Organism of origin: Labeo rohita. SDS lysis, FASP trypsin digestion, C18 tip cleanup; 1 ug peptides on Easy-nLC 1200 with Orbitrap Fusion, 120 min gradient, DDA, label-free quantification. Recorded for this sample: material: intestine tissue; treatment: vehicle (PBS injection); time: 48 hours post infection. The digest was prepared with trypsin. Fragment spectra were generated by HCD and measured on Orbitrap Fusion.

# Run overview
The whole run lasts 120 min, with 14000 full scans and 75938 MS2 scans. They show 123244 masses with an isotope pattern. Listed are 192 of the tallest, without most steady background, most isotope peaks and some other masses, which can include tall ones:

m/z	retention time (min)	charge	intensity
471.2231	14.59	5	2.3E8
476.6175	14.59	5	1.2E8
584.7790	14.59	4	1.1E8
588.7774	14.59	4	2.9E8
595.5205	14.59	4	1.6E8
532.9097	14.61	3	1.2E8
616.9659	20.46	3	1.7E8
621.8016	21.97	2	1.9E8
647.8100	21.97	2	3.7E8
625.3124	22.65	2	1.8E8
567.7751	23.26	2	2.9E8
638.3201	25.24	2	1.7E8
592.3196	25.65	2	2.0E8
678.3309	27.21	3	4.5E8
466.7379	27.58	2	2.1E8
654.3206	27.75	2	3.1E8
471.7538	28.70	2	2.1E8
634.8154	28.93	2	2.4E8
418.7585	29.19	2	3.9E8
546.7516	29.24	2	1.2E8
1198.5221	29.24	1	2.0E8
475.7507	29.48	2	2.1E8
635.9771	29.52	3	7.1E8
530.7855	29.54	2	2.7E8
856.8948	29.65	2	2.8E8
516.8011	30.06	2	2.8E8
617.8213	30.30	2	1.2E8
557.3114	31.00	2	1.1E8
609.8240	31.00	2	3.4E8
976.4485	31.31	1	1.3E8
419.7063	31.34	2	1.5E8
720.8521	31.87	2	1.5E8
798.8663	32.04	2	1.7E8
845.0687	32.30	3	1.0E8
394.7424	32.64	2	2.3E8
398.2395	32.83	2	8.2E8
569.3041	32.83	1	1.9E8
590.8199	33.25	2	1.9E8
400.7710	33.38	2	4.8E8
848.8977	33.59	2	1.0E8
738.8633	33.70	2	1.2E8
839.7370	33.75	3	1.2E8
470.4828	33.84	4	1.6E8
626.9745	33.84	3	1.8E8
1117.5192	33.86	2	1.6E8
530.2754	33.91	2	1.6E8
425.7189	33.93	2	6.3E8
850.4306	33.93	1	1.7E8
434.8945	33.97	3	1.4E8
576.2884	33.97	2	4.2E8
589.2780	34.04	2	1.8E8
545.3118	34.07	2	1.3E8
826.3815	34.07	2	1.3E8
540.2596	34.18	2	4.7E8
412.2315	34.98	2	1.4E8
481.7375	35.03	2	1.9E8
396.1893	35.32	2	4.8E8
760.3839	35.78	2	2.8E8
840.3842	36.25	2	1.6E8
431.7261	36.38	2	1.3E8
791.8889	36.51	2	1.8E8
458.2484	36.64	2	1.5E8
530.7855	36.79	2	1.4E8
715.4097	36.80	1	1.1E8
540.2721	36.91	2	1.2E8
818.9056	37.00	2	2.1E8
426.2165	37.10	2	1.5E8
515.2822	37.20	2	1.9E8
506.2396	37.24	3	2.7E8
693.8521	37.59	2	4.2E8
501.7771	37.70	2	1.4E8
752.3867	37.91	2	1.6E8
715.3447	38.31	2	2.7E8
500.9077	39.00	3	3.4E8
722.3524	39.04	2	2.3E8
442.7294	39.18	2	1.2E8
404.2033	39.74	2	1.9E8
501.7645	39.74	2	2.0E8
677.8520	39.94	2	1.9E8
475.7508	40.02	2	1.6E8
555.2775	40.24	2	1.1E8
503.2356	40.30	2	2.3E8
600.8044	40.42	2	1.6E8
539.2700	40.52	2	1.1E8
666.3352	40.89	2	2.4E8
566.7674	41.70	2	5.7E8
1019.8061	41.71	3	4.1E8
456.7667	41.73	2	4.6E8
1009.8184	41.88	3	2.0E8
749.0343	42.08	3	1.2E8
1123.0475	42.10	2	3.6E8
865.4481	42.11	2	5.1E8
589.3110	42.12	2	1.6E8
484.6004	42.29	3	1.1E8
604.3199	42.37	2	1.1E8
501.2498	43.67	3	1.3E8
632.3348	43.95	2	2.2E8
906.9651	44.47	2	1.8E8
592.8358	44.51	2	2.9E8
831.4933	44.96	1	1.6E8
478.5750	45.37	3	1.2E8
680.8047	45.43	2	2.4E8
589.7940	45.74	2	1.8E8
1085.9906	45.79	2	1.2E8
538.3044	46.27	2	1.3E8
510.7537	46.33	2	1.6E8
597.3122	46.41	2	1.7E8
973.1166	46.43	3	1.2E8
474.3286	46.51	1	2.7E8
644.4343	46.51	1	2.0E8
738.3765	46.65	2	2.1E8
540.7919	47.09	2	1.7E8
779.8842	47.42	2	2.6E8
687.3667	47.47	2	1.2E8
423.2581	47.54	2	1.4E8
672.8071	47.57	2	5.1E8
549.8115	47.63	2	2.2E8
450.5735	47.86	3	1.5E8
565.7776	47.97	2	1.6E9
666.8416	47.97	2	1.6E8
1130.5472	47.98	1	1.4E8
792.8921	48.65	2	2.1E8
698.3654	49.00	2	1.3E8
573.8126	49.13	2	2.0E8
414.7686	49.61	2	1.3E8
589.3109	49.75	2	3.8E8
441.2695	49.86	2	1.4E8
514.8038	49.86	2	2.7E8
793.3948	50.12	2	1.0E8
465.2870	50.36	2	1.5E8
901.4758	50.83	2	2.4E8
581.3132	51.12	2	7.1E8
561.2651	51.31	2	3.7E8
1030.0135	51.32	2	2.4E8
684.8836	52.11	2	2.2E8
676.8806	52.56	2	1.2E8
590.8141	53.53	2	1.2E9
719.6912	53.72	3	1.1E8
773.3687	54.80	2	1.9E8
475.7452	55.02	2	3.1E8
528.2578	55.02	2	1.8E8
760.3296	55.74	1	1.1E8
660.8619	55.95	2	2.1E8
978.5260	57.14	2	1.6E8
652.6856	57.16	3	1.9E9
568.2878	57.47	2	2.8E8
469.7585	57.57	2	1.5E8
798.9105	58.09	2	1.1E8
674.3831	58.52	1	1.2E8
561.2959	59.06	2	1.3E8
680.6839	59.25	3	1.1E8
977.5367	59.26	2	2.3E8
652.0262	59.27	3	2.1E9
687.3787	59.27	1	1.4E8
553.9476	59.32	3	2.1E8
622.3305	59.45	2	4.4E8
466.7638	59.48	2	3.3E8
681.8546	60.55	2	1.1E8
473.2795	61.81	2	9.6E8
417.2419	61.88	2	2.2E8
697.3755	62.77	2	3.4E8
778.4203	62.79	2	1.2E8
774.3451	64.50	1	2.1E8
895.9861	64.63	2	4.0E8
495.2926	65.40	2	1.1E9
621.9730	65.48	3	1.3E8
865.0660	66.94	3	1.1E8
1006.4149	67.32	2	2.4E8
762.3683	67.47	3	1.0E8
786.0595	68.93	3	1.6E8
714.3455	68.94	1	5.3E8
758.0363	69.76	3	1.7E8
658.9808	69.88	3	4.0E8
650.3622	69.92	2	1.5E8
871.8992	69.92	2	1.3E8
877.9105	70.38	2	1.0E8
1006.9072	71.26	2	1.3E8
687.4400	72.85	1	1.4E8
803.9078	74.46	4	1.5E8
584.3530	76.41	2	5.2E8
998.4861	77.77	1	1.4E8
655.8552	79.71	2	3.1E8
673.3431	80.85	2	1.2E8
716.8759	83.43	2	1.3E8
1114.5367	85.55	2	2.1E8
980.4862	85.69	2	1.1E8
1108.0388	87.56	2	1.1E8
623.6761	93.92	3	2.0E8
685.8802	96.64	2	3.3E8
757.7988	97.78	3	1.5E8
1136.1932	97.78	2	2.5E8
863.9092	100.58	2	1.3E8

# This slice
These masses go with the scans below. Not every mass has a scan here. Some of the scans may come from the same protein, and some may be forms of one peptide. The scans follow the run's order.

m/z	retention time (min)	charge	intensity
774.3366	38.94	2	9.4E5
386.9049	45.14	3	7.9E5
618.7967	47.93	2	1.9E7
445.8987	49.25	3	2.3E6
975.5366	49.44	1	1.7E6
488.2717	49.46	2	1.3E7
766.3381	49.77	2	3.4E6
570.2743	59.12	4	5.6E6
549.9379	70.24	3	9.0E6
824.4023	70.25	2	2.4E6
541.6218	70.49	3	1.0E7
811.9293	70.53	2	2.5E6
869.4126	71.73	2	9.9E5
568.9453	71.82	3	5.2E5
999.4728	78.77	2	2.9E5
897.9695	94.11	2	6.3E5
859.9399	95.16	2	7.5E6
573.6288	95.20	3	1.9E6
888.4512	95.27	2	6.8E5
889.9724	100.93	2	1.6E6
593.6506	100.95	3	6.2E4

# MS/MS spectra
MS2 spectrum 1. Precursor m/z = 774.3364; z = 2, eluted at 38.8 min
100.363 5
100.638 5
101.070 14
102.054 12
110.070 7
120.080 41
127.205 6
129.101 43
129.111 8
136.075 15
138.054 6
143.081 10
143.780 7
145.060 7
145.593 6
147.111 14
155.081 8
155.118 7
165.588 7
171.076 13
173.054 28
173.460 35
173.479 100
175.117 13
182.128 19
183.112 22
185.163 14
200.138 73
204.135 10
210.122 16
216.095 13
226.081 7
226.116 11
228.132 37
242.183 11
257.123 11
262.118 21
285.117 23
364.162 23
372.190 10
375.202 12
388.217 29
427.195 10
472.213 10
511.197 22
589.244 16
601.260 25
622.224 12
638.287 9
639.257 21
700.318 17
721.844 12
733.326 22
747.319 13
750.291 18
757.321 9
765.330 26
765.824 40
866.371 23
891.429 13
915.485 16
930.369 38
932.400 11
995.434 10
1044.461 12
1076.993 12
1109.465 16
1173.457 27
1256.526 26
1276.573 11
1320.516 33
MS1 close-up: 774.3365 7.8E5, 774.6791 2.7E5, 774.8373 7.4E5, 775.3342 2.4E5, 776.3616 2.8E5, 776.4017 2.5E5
Putative peptide: QVFNEYQQM(+15.99)C(+57.02)GK
Est. probability: 99%
Source protein: Annexin (H4Q32_016257, A0ABQ8M5R4)
Explained peaks: 200.138 [a2] | 129.101 [y1-H2O] | 120.080 [immonium F] | 765.824 [precursor-NH3 2+] | 930.369 [y7] | 228.132 [b2] | 1320.516 [y10] | 1173.457 [y9] | 1256.526 [y10-CH4SO] | 765.330 [precursor-H2O 2+] | 601.260 [b5-NH3] | 364.162 [y3] | 866.371 [y7-CH4SO] | 511.197 [y4] | 639.257 [y5] | 262.118 [internal FN] | 750.291 [y6-NH3] | 210.122 [b2-H2O] | 1109.465 [y9-CH4SO] | 136.075 [immonium Y] | 147.111 [y1] | 101.070 [a1] | 375.202 [b3] | 622.224 [y5-NH3] | 102.054 [immonium E] | 257.123 [internal QQ] | 472.213 [b4-NH3] | 204.135 [y2]

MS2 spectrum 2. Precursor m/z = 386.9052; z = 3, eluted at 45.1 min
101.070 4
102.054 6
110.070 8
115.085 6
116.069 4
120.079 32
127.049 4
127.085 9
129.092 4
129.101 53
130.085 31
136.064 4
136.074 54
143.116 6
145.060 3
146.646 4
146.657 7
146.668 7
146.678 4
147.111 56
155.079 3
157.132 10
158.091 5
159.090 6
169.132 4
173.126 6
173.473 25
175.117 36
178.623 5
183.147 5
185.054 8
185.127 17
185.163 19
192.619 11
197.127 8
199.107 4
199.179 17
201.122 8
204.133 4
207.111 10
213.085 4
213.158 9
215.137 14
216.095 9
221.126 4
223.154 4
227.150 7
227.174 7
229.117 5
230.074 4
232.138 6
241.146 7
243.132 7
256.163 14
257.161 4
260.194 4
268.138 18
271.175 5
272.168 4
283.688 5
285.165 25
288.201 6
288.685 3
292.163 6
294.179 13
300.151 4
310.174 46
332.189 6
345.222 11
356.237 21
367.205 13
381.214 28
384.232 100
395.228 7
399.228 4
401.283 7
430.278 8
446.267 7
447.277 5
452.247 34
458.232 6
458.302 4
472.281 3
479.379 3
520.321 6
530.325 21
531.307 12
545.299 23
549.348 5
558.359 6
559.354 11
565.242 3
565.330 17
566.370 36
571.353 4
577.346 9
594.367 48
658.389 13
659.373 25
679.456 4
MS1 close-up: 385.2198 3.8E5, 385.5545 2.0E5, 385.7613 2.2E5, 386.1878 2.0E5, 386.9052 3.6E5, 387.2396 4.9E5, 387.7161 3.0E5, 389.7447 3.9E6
Putative peptide: QRVPLLAAYK
Est. probability: 99%
Source protein: Annexin (H4Q32_016257, A0ABQ8M5R4)
Explained peaks: 384.232 [b3] | 147.111 [y1] | 136.074 [immonium Y] | 129.101 [y1-H2O] | 594.367 [b5] | 310.174 [y2] | 566.370 [a5] | 452.247 [y4] | 130.085 [y1-NH3] | 381.214 [y3] | 285.165 [b2] | 356.237 [a3] | 268.138 [b2-NH3] | 185.127 [internal LA] | 565.330 [y5] | 199.179 [internal LL-CO] | 256.163 [internal LAA] | 367.205 [b3-NH3] | 345.222 [b6-H2O 2+] | 192.619 [b3 2+] | 157.132 [internal LA-CO] | 577.346 [b5-NH3] | 197.127 [internal VP] | 227.174 [internal LL] | 241.146 [b4 2+] | 232.138 [b4-H2O 2+] | 292.163 [y2-H2O] | 169.132 [internal VP-CO] | 101.070 [a1] | 288.685 [b5-H2O 2+]

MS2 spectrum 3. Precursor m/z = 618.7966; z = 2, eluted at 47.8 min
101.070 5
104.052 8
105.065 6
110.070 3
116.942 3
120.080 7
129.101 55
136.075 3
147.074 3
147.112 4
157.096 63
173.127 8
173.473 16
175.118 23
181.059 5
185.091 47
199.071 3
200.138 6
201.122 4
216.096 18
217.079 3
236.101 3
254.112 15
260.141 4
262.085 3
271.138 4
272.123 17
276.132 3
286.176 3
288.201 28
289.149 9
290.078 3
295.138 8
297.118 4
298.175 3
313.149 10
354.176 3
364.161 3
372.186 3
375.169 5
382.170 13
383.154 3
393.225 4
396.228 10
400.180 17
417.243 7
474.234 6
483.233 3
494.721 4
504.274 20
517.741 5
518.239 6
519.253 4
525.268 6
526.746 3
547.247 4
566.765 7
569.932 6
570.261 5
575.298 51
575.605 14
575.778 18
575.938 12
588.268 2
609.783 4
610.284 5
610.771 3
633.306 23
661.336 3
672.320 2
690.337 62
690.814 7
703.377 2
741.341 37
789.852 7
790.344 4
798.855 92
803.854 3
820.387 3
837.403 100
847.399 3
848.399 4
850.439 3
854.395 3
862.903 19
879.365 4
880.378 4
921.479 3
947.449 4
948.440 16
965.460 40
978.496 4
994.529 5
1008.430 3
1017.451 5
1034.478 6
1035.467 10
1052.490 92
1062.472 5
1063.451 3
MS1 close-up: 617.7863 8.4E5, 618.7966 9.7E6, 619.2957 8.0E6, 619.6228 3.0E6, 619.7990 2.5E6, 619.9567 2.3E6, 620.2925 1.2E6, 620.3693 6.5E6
Putative peptide: SPSQFDASELR
Est. probability: 99%
Source protein: Annexin (H4Q32_016257, A0ABQ8M5R4)
Explained peaks: 837.403 [y7] | 1052.490 [y9] | 157.096 [a2] | 690.337 [y6] | 185.091 [b2] | 965.460 [y8] | 288.201 [y2] | 175.118 [y1] | 504.274 [y4] | 216.096 [internal SQ] | 272.123 [b3] | 400.180 [b4] | 948.440 [y8-NH3] | 254.112 [b3-H2O] | 382.170 [b4-H2O] | 1035.467 [y9-NH3] | 313.149 [internal PSQ] | 295.138 [internal PSQ-H2O] | 566.765 [y10-NH3 2+] | 120.080 [immonium F] | 417.243 [y3] | 518.239 [y9-NH3 2+] | 1034.478 [y9-H2O] | 474.234 [y8-H2O 2+] | 1062.472 [b10] | 517.741 [y9-H2O 2+] | 610.284 [precursor-NH3 2+] | 101.070 [immonium Q] | 609.783 [precursor-H2O 2+] | 519.253 [a5] | 547.247 [b5] | 947.449 [y8-H2O] | 199.071 [internal SE-H2O] | 526.746 [y9 2+] | 483.233 [y8 2+] | 383.154 [b4-NH3] | 372.186 [a4] | 276.132 [internal QF] | 217.079 [internal SE] | 672.320 [y6-H2O]

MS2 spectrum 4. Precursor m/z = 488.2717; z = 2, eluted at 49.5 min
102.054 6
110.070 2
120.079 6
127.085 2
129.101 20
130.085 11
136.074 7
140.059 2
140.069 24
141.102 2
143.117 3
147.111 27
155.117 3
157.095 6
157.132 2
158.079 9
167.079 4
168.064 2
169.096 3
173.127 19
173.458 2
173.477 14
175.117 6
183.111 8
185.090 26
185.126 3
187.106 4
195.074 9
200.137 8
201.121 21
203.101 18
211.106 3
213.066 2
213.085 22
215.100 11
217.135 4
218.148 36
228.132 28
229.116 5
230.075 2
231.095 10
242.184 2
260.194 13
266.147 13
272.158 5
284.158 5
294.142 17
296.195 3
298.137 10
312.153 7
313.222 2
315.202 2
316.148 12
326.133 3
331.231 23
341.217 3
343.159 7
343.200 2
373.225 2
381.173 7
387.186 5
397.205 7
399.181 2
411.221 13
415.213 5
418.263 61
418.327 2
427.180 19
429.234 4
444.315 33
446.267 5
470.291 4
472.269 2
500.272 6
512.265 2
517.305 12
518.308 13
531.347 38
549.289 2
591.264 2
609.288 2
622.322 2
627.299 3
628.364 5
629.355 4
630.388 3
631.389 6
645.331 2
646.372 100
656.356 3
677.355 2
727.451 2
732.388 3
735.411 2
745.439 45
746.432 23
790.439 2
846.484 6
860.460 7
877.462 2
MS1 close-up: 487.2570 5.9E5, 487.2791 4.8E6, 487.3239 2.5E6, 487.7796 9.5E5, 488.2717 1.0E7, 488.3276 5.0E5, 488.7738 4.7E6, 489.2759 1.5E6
Putative peptide: ETVDISLAK
Est. probability: 99%
Source protein: Annexin (H4Q32_016257, A0ABQ8M5R4)
Explained peaks: 646.372 [y6] | 418.263 [y4] | 745.439 [y7] | 531.347 [y5] | 218.148 [y2] | 147.111 [y1] | 331.231 [y3] | 213.085 [b2-H2O] | 201.121 [y2-NH3] | 129.101 [y1-H2O] | 427.180 [b4-H2O] | 203.101 [a2] | 316.148 [internal TVD] | 215.100 [internal VD] | 130.085 [y1-NH3] | 231.095 [b2] | 298.137 [internal TVD-H2O] | 200.137 [y2-H2O] | 312.153 [b3-H2O] | 102.054 [a1] | 846.484 [y8] | 229.116 [internal DI] | 272.158 [internal SLA] | 415.213 [internal VDIS] | 628.364 [y6-H2O] | 187.106 [internal VD-CO] | 429.234 [internal TVDI] | 629.355 [y6-NH3] | 185.126 [internal LA] | 627.299 [b6-H2O] | 157.132 [internal LA-CO] | 313.222 [y3-H2O] | 373.225 [y7 2+]
Apparently also in the isolation window: LNDLASAIR, 2+, precursor 486.78. Ions: 175.117 [y1] | 228.132 [b2] | 343.159 [b3] | 446.267 [y4] | 517.305 [y5] | 630.388 [y6]

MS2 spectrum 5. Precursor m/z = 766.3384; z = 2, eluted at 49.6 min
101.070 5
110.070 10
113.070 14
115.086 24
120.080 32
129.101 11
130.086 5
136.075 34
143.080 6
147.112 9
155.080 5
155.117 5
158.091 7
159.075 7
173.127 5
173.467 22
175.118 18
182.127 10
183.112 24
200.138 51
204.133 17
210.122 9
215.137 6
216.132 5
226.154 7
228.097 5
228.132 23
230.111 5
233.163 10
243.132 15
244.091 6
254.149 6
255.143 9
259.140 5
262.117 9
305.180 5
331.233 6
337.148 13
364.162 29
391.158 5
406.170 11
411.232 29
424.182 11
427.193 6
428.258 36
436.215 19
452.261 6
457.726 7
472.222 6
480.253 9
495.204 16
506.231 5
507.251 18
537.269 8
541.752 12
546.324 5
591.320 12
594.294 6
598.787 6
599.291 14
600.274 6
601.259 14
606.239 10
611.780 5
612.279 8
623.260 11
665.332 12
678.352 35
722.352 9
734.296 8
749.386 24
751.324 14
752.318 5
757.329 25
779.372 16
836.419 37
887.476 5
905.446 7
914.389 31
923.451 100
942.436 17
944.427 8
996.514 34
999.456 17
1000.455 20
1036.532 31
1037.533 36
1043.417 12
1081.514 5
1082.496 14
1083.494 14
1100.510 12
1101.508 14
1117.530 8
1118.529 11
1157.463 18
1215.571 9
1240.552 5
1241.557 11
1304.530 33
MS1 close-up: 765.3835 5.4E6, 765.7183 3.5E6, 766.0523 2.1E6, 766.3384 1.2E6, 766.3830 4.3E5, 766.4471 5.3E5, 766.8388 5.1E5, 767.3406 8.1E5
Relative to scan 1, this peptide measures about 16.00 Da lighter. The peaks in common include scan 1's b2, y1, y2 and y3. Moved by the same mass: scan 1's y4 to 495.204, y5 to 623.260, y9 to 1157.463, y10 to 1304.530.
Putative peptide: QVFNEYQQMC(+57.02)GK
Est. probability: 99%
Source protein: Annexin (H4Q32_016257, A0ABQ8M5R4)
Explained peaks: 200.138 [a2] | 136.075 [immonium Y] | 1304.530 [y10] | 120.080 [immonium F] | 364.162 [y3] | 757.329 [precursor-H2O 2+] | 228.132 [b2] | 1157.463 [y9] | 204.133 [y2] | 495.204 [y4] | 751.324 [y6] | 601.259 [b5-NH3] | 1043.417 [y8] | 129.101 [y1-H2O] | 623.260 [y5] | 147.112 [y1] | 210.122 [b2-H2O] | 734.296 [y6-NH3] | 600.274 [b5-H2O] | 391.158 [internal FNE] | 130.086 [y1-NH3] | 101.070 [a1]

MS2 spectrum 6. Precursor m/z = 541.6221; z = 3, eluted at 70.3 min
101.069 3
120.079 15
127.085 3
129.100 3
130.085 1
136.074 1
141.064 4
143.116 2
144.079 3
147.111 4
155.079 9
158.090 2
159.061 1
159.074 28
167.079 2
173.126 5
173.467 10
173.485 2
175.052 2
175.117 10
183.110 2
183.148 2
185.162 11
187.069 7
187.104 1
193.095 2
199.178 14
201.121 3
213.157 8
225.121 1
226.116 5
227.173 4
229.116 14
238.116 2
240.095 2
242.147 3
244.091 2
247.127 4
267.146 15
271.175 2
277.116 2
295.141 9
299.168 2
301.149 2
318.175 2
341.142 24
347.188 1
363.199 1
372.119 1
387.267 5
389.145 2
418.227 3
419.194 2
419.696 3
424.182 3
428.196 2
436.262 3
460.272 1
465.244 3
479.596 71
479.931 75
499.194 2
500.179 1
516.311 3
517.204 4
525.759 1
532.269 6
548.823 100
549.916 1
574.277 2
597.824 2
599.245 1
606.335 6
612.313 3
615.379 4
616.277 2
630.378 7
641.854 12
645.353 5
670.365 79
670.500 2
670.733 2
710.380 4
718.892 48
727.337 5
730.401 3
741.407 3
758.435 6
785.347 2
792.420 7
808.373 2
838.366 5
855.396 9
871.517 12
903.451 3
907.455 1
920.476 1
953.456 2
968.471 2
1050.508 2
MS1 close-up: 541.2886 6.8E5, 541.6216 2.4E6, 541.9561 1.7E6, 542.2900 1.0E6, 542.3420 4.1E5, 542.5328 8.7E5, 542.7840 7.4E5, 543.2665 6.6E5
Putative peptide: DAPGADPLRDVEVLR
Est. probability: 99%
Source protein: Annexin (H4Q32_016257, A0ABQ8M5R4)
Explained peaks: 548.823 [y9 2+] | 670.365 [y12 2+] | 479.931 [y13 3+ isotope] | 479.596 [y13 3+] | 718.892 [y13 2+] | 159.074 [a2] | 341.142 [b4] | 229.116 [internal VE] | 641.854 [y11 2+] | 185.162 [internal VL-CO] | 175.117 [y1] | 155.079 [internal PG] | 213.157 [internal VL] | 187.069 [b2] | 606.335 [y10 2+] | 226.116 [internal APG] | 387.267 [y3] | 710.380 [y13-NH3 2+] | 615.379 [y5] | 730.401 [y6] | 516.311 [y4] | 127.085 [internal PG-CO] | 201.121 [internal VE-CO] | 271.175 [y2-NH3] | 597.824 [y10-NH3 2+] | 158.090 [y1-NH3] | 244.091 [internal GAD]
Apparently also in the isolation window: QMEQVSQFLNAAEK, 3+, precursor 541.60. Ions: 147.111 [y1] | 347.188 [y3] | 389.145 [b3] | 418.227 [y4] | 517.204 [b4] | 532.269 [y5] | 645.353 [y6] | 792.420 [y7] | 920.476 [y8]

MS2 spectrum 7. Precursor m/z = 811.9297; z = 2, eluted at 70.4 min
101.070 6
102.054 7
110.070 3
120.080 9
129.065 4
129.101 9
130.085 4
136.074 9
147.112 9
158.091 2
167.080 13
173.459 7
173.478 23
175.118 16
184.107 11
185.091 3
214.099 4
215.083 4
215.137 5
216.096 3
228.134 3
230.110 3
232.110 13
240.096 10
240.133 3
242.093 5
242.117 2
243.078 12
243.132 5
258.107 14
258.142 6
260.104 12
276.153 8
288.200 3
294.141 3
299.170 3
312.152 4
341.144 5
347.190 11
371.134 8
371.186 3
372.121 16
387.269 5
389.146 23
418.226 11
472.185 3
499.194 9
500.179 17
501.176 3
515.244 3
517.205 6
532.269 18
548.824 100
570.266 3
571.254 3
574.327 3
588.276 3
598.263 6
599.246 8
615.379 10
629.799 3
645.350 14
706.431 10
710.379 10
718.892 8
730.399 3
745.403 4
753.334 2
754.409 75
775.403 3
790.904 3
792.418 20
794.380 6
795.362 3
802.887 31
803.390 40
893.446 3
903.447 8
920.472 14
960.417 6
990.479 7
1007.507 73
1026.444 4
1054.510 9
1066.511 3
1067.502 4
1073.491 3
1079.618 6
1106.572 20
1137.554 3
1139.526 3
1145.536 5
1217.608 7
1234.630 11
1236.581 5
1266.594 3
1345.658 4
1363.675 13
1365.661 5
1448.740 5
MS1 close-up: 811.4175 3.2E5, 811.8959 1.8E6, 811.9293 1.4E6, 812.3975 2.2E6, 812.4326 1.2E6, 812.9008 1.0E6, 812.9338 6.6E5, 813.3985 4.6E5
Same neutral mass as scan 6, in a different charge state and at about the same time. Shared peaks include that scan's b4, y1, y3, y5, y6, y9 2+ and y13 2+.
Putative peptide: DAPGADPLRDVEVLR
Est. probability: 99%
Source protein: Annexin (H4Q32_016257, A0ABQ8M5R4)
Explained peaks: 548.824 [y9 2+] | 754.409 [y14 2+] | 175.118 [y1] | 710.379 [y13-NH3 2+] | 615.379 [y5] | 718.892 [y13 2+] | 102.054 [immonium E] | 1079.618 [y9-NH3] | 341.144 [b4] | 387.269 [y3] | 1236.581 [b12] | 1448.740 [b14] | 745.403 [y14-H2O 2+] | 893.446 [b9] | 288.200 [y2] | 730.399 [y6] | 158.091 [y1-NH3]
Apparently also in the isolation window: QMEQVSQFLNAAEK, 2+, precursor 811.90. Ions: 147.112 [y1] | 260.104 [b2] | 276.153 [y2] | 347.190 [y3] | 389.146 [b3] | 418.226 [y4] | 517.205 [b4] | 532.269 [y5] | 645.350 [y6] | 792.418 [y7] | 920.472 [y8] | 1007.507 [y9] | 1106.572 [y10] | 1234.630 [y11] | 1363.675 [y12]

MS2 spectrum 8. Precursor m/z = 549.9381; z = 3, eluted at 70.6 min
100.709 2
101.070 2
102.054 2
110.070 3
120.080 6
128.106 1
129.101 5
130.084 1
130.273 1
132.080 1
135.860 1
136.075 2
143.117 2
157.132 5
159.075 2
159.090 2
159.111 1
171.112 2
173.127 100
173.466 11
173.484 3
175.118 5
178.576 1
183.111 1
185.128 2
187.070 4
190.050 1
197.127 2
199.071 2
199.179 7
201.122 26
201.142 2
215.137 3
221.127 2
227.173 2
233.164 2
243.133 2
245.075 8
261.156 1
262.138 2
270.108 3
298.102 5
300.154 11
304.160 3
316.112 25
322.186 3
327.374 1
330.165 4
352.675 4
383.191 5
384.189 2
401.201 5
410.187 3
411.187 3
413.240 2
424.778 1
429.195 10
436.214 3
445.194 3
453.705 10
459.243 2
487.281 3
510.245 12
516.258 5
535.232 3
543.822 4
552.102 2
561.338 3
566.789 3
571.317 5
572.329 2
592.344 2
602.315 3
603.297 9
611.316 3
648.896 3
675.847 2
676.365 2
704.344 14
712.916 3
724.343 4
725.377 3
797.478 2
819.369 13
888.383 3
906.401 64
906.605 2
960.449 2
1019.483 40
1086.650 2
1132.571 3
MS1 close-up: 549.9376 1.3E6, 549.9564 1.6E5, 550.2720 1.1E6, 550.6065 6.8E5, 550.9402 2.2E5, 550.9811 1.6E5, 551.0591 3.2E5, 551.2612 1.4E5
Putative peptide: SLEDAIISDTSGHFR
Est. probability: 99%
Source protein: Annexin (H4Q32_016257, A0ABQ8M5R4)
Explained peaks: 173.127 [a2] | 906.401 [y8] | 1019.483 [y9] | 201.122 [b2] | 316.112 [internal EDA] | 704.344 [y6] | 819.369 [y7] | 510.245 [y9 2+] | 300.154 [internal DAI] | 429.195 [internal LEDA] | 453.705 [y8 2+] | 603.297 [y5] | 245.075 [internal ED] | 199.179 [internal II-CO] | 120.080 [immonium F] | 298.102 [internal EDA-H2O] | 157.132 [internal AI-CO] | 175.118 [y1] | 352.675 [y6 2+] | 187.070 [internal DA] | 330.165 [b3] | 724.343 [y13 2+] | 322.186 [y2] | 566.789 [y10 2+] | 1132.571 [y10] | 445.194 [b4] | 215.137 [internal LE-CO] | 888.383 [y8-H2O] | 110.070 [immonium H] | 410.187 [y7 2+] | 185.128 [internal AI] | 102.054 [immonium E] | 159.075 [internal DA-CO] | 227.173 [internal II] | 243.133 [internal LE] | 413.240 [internal DAII] | 459.243 [y3] | 183.111 [b2-H2O]

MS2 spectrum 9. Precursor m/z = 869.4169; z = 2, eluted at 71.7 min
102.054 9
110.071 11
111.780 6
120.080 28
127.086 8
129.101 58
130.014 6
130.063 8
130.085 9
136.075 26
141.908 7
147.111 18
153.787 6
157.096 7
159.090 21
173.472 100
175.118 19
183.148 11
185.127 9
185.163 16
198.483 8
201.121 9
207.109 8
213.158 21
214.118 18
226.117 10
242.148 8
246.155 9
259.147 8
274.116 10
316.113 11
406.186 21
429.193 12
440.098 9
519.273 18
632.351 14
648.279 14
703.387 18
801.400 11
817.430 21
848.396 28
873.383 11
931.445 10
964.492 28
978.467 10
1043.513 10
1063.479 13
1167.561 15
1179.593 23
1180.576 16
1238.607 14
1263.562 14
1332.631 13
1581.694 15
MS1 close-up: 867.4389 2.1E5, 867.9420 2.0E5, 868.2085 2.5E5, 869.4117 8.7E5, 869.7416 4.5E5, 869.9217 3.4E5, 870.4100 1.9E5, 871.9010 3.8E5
Putative peptide: (+57.02)-VGTDESQFNAILC(+57.02)AR
Est. probability: 85%
Not ruled out: none of these (15%)
Source protein: Annexin (H4Q32_016257, A0ABQ8M5R4)
Explained peaks: 129.101 [a1] | 120.080 [immonium F] | 964.492 [y8] | 1179.593 [y10] | 406.186 [y3] | 817.430 [y7] | 175.118 [y1] | 519.273 [y4] | 214.118 [b2] | 703.387 [y6] | 632.351 [y5] | 1332.631 [b12] | 246.155 [y2] | 102.054 [immonium E] | 157.096 [b1]

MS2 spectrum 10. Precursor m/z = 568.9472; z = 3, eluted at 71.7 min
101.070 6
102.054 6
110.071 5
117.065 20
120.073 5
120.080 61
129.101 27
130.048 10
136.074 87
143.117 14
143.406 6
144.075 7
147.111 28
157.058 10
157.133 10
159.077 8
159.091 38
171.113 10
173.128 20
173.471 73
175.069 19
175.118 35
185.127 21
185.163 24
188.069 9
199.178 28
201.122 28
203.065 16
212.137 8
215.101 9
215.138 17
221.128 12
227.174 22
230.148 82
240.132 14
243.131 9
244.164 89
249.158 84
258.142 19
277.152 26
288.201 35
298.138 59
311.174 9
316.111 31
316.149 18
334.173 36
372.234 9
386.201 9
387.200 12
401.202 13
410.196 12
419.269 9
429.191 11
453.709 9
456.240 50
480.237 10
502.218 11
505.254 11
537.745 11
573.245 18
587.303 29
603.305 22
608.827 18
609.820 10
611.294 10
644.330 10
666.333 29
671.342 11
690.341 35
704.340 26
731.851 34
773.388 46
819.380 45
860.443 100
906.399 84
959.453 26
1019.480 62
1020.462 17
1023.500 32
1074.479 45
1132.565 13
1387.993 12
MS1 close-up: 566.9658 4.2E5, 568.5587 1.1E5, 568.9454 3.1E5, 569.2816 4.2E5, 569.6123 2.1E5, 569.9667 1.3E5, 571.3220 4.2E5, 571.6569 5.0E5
Compared with scan 8, this peptide measures about 57.03 Da heavier. Shared peaks include scan 8's y5, y6, y7, y7 2+, y8, y8 2+, y9 and y10. Shifted by that mass: that scan's b2 to 258.142, b4 to 502.218.
Putative peptide: (+57.02)-SLEDAIISDTSGHFR
Est. probability: 65%
Not ruled out: none of these (35%)
Source protein: Annexin (H4Q32_016257, A0ABQ8M5R4), if the peptide is right
Explained peaks: 906.399 [y8] | 230.148 [a2] | 1019.480 [y9] | 120.080 [immonium F] | 298.138 [internal ISD-H2O] | 819.380 [y7] | 175.118 [y1] | 316.111 [internal EDA] | 704.340 [y6] | 603.305 [y5] | 117.065 [a1] | 258.142 [b2] | 316.149 [internal ISD] | 573.245 [b5] | 240.132 [b2-H2O] | 1132.565 [y10] | 410.196 [y7 2+] | 502.218 [b4] | 429.191 [internal LEDA] | 453.709 [y8 2+] | 102.054 [immonium E] | 110.071 [immonium H]

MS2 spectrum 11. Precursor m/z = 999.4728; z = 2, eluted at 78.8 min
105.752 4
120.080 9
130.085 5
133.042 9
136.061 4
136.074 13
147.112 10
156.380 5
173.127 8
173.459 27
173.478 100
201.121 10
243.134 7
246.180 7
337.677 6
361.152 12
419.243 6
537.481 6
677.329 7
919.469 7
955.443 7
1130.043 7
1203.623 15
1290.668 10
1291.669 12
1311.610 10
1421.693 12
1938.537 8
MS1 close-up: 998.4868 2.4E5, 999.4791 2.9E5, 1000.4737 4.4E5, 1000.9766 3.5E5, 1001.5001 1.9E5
Putative peptide: SIC(+57.02)SEMSGNLESGMVAVVK
Est. probability: 90%
Source protein: Annexin (H4Q32_016257, A0ABQ8M5R4)
Explained peaks: 1203.623 [y12] | 1291.669 [y13 isotope] | 361.152 [b3] | 1421.693 [y14] | 147.112 [y1] | 1290.668 [y13] | 201.121 [b2] | 133.042 [immonium C(cam)] | 173.127 [a2] | 919.469 [y9] | 246.180 [y2] | 130.085 [y1-NH3]

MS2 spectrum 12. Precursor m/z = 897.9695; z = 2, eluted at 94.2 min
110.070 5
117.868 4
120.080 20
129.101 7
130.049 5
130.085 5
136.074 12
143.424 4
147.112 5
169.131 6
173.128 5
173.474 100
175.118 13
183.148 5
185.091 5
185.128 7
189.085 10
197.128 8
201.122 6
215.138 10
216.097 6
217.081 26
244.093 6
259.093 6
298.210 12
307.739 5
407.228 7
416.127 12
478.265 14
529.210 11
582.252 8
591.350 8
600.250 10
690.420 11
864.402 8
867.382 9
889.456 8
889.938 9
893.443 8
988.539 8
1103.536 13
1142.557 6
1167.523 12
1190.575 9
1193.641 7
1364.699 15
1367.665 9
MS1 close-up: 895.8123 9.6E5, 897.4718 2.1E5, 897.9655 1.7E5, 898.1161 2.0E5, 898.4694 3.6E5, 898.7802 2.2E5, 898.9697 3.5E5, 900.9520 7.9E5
Putative peptide: SELTGNFENLVLAM(+15.99)LK
Est. probability: 99%
Source protein: Annexin (H4Q32_016257, A0ABQ8M5R4)
Explained peaks: 217.081 [b2] | 120.080 [immonium F] | 1364.699 [y12] | 478.265 [y4] | 690.420 [y6] | 189.085 [a2] | 591.350 [y5] | 889.456 [precursor-NH3 2+] | 1193.641 [y10] | 407.228 [y3] | 129.101 [y1-H2O] | 147.112 [y1] | 130.085 [y1-NH3]

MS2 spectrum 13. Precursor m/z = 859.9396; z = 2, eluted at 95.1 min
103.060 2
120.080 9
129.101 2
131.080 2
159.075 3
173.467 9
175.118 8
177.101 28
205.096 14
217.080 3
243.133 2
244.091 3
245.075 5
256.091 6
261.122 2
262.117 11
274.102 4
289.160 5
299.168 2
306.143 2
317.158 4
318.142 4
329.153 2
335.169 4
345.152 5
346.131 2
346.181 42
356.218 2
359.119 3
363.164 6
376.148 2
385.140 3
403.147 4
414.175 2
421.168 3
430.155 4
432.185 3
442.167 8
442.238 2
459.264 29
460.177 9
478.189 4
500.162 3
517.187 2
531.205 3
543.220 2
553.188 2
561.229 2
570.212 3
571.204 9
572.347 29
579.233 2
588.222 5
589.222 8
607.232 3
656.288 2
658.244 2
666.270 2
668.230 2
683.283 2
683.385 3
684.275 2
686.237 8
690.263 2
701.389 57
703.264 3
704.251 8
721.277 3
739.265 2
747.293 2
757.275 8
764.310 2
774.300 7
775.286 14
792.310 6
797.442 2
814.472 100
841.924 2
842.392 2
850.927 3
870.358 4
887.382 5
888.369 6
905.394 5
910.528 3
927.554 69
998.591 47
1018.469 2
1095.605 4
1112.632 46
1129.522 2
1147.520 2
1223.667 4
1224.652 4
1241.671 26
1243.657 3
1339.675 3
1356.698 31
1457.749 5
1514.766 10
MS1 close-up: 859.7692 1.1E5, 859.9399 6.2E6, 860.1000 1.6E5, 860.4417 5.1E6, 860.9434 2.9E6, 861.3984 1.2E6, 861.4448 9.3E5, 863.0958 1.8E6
Putative peptide: GFGTDENAIIELLGNR
Est. probability: 99%
Source protein: Annexin (H4Q32_016257, A0ABQ8M5R4)
Explained peaks: 814.472 [y7] | 927.554 [y8] | 701.389 [y6] | 998.591 [y9] | 1112.632 [y10] | 346.181 [y3] | 1356.698 [y12] | 572.347 [y5] | 459.264 [y4] | 177.101 [a2] | 1241.671 [y11] | 775.286 [b8-NH3] | 205.096 [b2] | 262.117 [b3] | 1514.766 [y14] | 120.080 [immonium F] | 460.177 [b5-H2O] | 589.222 [b6-H2O] | 704.251 [b7-NH3] | 175.118 [y1] | 774.300 [b8-H2O] | 256.091 [internal GTD-H2O] | 888.369 [b9-NH3] | 792.310 [b8] | 363.164 [b4] | 905.394 [b9] | 887.382 [b9-H2O] | 245.075 [internal DE] | 345.152 [b4-H2O] | 1457.749 [y13] | 289.160 [y2] | 478.189 [b5] | 1095.605 [y10-NH3] | 274.102 [internal GTD] | 1223.667 [y11-H2O] | 1224.652 [y11-NH3] | 335.169 [a4] | 430.155 [internal DENA] | 159.075 [internal GT] | 359.119 [internal DEN] | 607.232 [b6] | 421.168 [internal FGTD] | 703.264 [b7-H2O] | 721.277 [b7] | 850.927 [precursor-H2O 2+] | 244.091 [internal EN] | 217.080 [internal TD] | 910.528 [y8-NH3] | 1339.675 [y12-NH3] | 797.442 [y7-NH3] | 1147.520 [b11] | 442.238 [y4-NH3] | 299.168 [internal NAI] | 131.080 [internal GT-CO] | 306.143 [internal FGT] | 579.233 [a6] | 329.153 [y3-NH3] | 356.218 [internal IIE] | 1018.469 [b10] | 243.133 [internal IE] | 764.310 [a8]

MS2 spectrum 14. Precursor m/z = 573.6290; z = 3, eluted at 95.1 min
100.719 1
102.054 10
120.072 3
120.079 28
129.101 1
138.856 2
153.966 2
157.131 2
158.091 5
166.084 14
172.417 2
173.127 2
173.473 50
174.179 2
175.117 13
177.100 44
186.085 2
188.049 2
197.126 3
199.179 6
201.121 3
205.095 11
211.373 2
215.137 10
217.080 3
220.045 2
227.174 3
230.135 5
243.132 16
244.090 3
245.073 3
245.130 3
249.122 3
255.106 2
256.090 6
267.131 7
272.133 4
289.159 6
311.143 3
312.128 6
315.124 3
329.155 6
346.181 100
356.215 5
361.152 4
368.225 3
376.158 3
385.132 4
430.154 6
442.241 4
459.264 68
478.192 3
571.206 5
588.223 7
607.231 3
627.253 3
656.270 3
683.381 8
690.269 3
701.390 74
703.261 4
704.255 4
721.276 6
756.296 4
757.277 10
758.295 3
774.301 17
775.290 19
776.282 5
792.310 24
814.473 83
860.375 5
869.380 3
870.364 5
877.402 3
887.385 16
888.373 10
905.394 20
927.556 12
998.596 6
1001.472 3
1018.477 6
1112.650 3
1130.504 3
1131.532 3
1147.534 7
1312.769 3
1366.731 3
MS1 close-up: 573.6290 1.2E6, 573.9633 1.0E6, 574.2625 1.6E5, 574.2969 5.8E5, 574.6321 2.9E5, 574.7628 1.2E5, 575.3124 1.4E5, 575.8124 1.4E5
Same neutral mass as scan 13, at another charge and at about the same time. Recurring here: scan 13's y1, y2, y3, y4, y6, y7, y8 and y9.
Putative peptide: GFGTDENAIIELLGNR
Est. probability: 99%
Source protein: Annexin (H4Q32_016257, A0ABQ8M5R4)
Explained peaks: 346.181 [y3] | 814.473 [y7] | 701.390 [y6] | 459.264 [y4] | 177.100 [a2] | 120.079 [immonium F] | 792.310 [b8] | 905.394 [b9] | 775.290 [b8-NH3] | 774.301 [b8-H2O] | 243.132 [internal IE] | 887.385 [b9-H2O] | 175.117 [y1] | 927.556 [y8] | 205.095 [b2] | 888.373 [b9-NH3] | 215.137 [internal IE-CO] | 102.054 [immonium E] | 683.381 [y6-H2O] | 329.155 [y3-NH3] | 289.159 [y2] | 430.154 [internal DENA] | 998.596 [y9] | 1018.477 [b10] | 721.276 [b7] | 199.179 [internal II-CO] | 356.215 [internal IIE] | 158.091 [y1-NH3] | 230.135 [y4 2+] | 704.255 [b7-NH3] | 442.241 [y4-NH3] | 272.133 [y2-NH3] | 703.261 [b7-H2O] | 227.174 [internal II] | 877.402 [a9] | 245.073 [internal DE] | 607.231 [b6] | 1130.504 [b11-NH3] | 478.192 [b5] | 217.080 [internal TD] | 244.090 [internal EN] | 186.085 [internal NA]

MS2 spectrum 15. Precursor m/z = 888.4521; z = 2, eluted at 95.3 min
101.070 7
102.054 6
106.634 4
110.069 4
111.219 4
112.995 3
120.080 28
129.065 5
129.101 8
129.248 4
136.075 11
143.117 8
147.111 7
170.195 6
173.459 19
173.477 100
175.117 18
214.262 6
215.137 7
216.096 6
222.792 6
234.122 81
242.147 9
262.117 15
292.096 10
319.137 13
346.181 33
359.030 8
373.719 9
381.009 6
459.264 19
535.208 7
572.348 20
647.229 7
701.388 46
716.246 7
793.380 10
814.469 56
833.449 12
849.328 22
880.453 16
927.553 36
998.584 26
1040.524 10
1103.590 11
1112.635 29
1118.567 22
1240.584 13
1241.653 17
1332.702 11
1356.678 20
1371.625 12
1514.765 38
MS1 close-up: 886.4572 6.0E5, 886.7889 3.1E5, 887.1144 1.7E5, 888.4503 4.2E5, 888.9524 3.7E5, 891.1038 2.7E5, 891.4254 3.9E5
Compared with scan 14, the neutral mass is about 57.02 Da heavier. Recurring here: that scan's y1, y3, y4, y6, y7, y8 and y9. Moved by the same mass: that scan's b2 to 262.117, b5 to 535.208, b8 to 849.328.
Putative peptide: (+57.02)-GFGTDENAIIELLGNR
Est. probability: 65%
Not ruled out: none of these (35%)
Source protein: Annexin (H4Q32_016257, A0ABQ8M5R4), if the peptide is right
Explained peaks: 234.122 [a2] | 814.469 [y7] | 701.388 [y6] | 1514.765 [y14] | 927.553 [y8] | 346.181 [y3] | 1112.635 [y10] | 120.080 [immonium F] | 998.584 [y9] | 849.328 [b8] | 572.348 [y5] | 459.264 [y4] | 175.117 [y1] | 262.117 [b2] | 319.137 [b3] | 535.208 [b5] | 102.054 [immonium E]

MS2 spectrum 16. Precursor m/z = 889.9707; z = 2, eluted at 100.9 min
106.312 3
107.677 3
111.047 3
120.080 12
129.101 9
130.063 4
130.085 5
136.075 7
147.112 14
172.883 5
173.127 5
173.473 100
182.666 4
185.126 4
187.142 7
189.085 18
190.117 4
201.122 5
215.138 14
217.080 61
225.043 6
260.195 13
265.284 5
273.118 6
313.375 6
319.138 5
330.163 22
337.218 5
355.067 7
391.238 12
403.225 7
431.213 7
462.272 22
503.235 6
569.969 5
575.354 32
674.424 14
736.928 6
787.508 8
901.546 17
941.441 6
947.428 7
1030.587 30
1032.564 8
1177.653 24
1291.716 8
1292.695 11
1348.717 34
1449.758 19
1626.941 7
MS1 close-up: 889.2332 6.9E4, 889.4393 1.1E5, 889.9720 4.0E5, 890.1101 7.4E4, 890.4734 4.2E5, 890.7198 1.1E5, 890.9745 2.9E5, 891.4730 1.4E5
Compared with scan 12, the neutral mass is about 16.00 Da lighter. Recurring here: scan 12's b2 and y1. Moved by the same mass: that scan's y3 to 391.238, y4 to 462.272, y5 to 575.354, y6 to 674.424, y10 to 1177.653.
Putative peptide: SELTGNFENLVLAMLK
Est. probability: 99%
Source protein: Annexin (H4Q32_016257, A0ABQ8M5R4)
Explained peaks: 217.080 [b2] | 1348.717 [y12] | 575.354 [y5] | 1030.587 [y9] | 1177.653 [y10] | 330.163 [b3] | 462.272 [y4] | 1449.758 [y13] | 189.085 [a2] | 901.546 [y8] | 147.112 [y1] | 215.138 [internal LT] | 674.424 [y6] | 260.195 [y2] | 391.238 [y3] | 120.080 [immonium F] | 129.101 [y1-H2O] | 787.508 [y7] | 431.213 [b4] | 187.142 [internal LT-CO] | 273.118 [internal TGN] | 319.138 [internal GNF] | 130.085 [y1-NH3] | 185.126 [internal LA]

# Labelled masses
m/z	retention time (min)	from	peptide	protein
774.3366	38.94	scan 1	QVFNEYQQM(+15.99)C(+57.02)GK	Annexin (A0ABQ8M5R4)
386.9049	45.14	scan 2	QRVPLLAAYK	Annexin (A0ABQ8M5R4)
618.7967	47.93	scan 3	SPSQFDASELR	Annexin (A0ABQ8M5R4)
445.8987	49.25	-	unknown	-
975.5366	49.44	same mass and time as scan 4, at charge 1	ETVDISLAK	Annexin (A0ABQ8M5R4)
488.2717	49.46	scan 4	ETVDISLAK	Annexin (A0ABQ8M5R4)
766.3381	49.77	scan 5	QVFNEYQQMC(+57.02)GK	Annexin (A0ABQ8M5R4)
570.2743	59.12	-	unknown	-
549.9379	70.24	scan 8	SLEDAIISDTSGHFR	Annexin (A0ABQ8M5R4)
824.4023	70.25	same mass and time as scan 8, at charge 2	SLEDAIISDTSGHFR	Annexin (A0ABQ8M5R4)
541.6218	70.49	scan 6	DAPGADPLRDVEVLR	Annexin (A0ABQ8M5R4)
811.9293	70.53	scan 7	DAPGADPLRDVEVLR	Annexin (A0ABQ8M5R4)
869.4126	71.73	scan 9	(+57.02)-VGTDESQFNAILC(+57.02)AR	Annexin (A0ABQ8M5R4)
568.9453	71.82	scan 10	(+57.02)-SLEDAIISDTSGHFR (uncertain)	Annexin (A0ABQ8M5R4), if the peptide is right
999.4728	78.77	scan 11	SIC(+57.02)SEMSGNLESGMVAVVK	Annexin (A0ABQ8M5R4)
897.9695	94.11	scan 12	SELTGNFENLVLAM(+15.99)LK	Annexin (A0ABQ8M5R4)
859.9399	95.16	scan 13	GFGTDENAIIELLGNR	Annexin (A0ABQ8M5R4)
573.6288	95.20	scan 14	GFGTDENAIIELLGNR	Annexin (A0ABQ8M5R4)
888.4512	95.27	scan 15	(+57.02)-GFGTDENAIIELLGNR (uncertain)	Annexin (A0ABQ8M5R4), if the peptide is right
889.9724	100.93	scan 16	SELTGNFENLVLAMLK	Annexin (A0ABQ8M5R4)
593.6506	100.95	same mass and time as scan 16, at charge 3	SELTGNFENLVLAMLK	Annexin (A0ABQ8M5R4)

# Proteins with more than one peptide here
- Scans 1, 2, 3, 4, 5, 6, 7, 8, 9, 11, 12, 13, 14 and 16: 10 peptides of Annexin (H4Q32_016257, A0ABQ8M5R4). These scans cover residues 204-218, 223-238, 242-251, 264-290, 329-343, 358-366, 380-394, 401-412 and 417-435 of its 513 residues. Scans 10 and 15 may belong here too.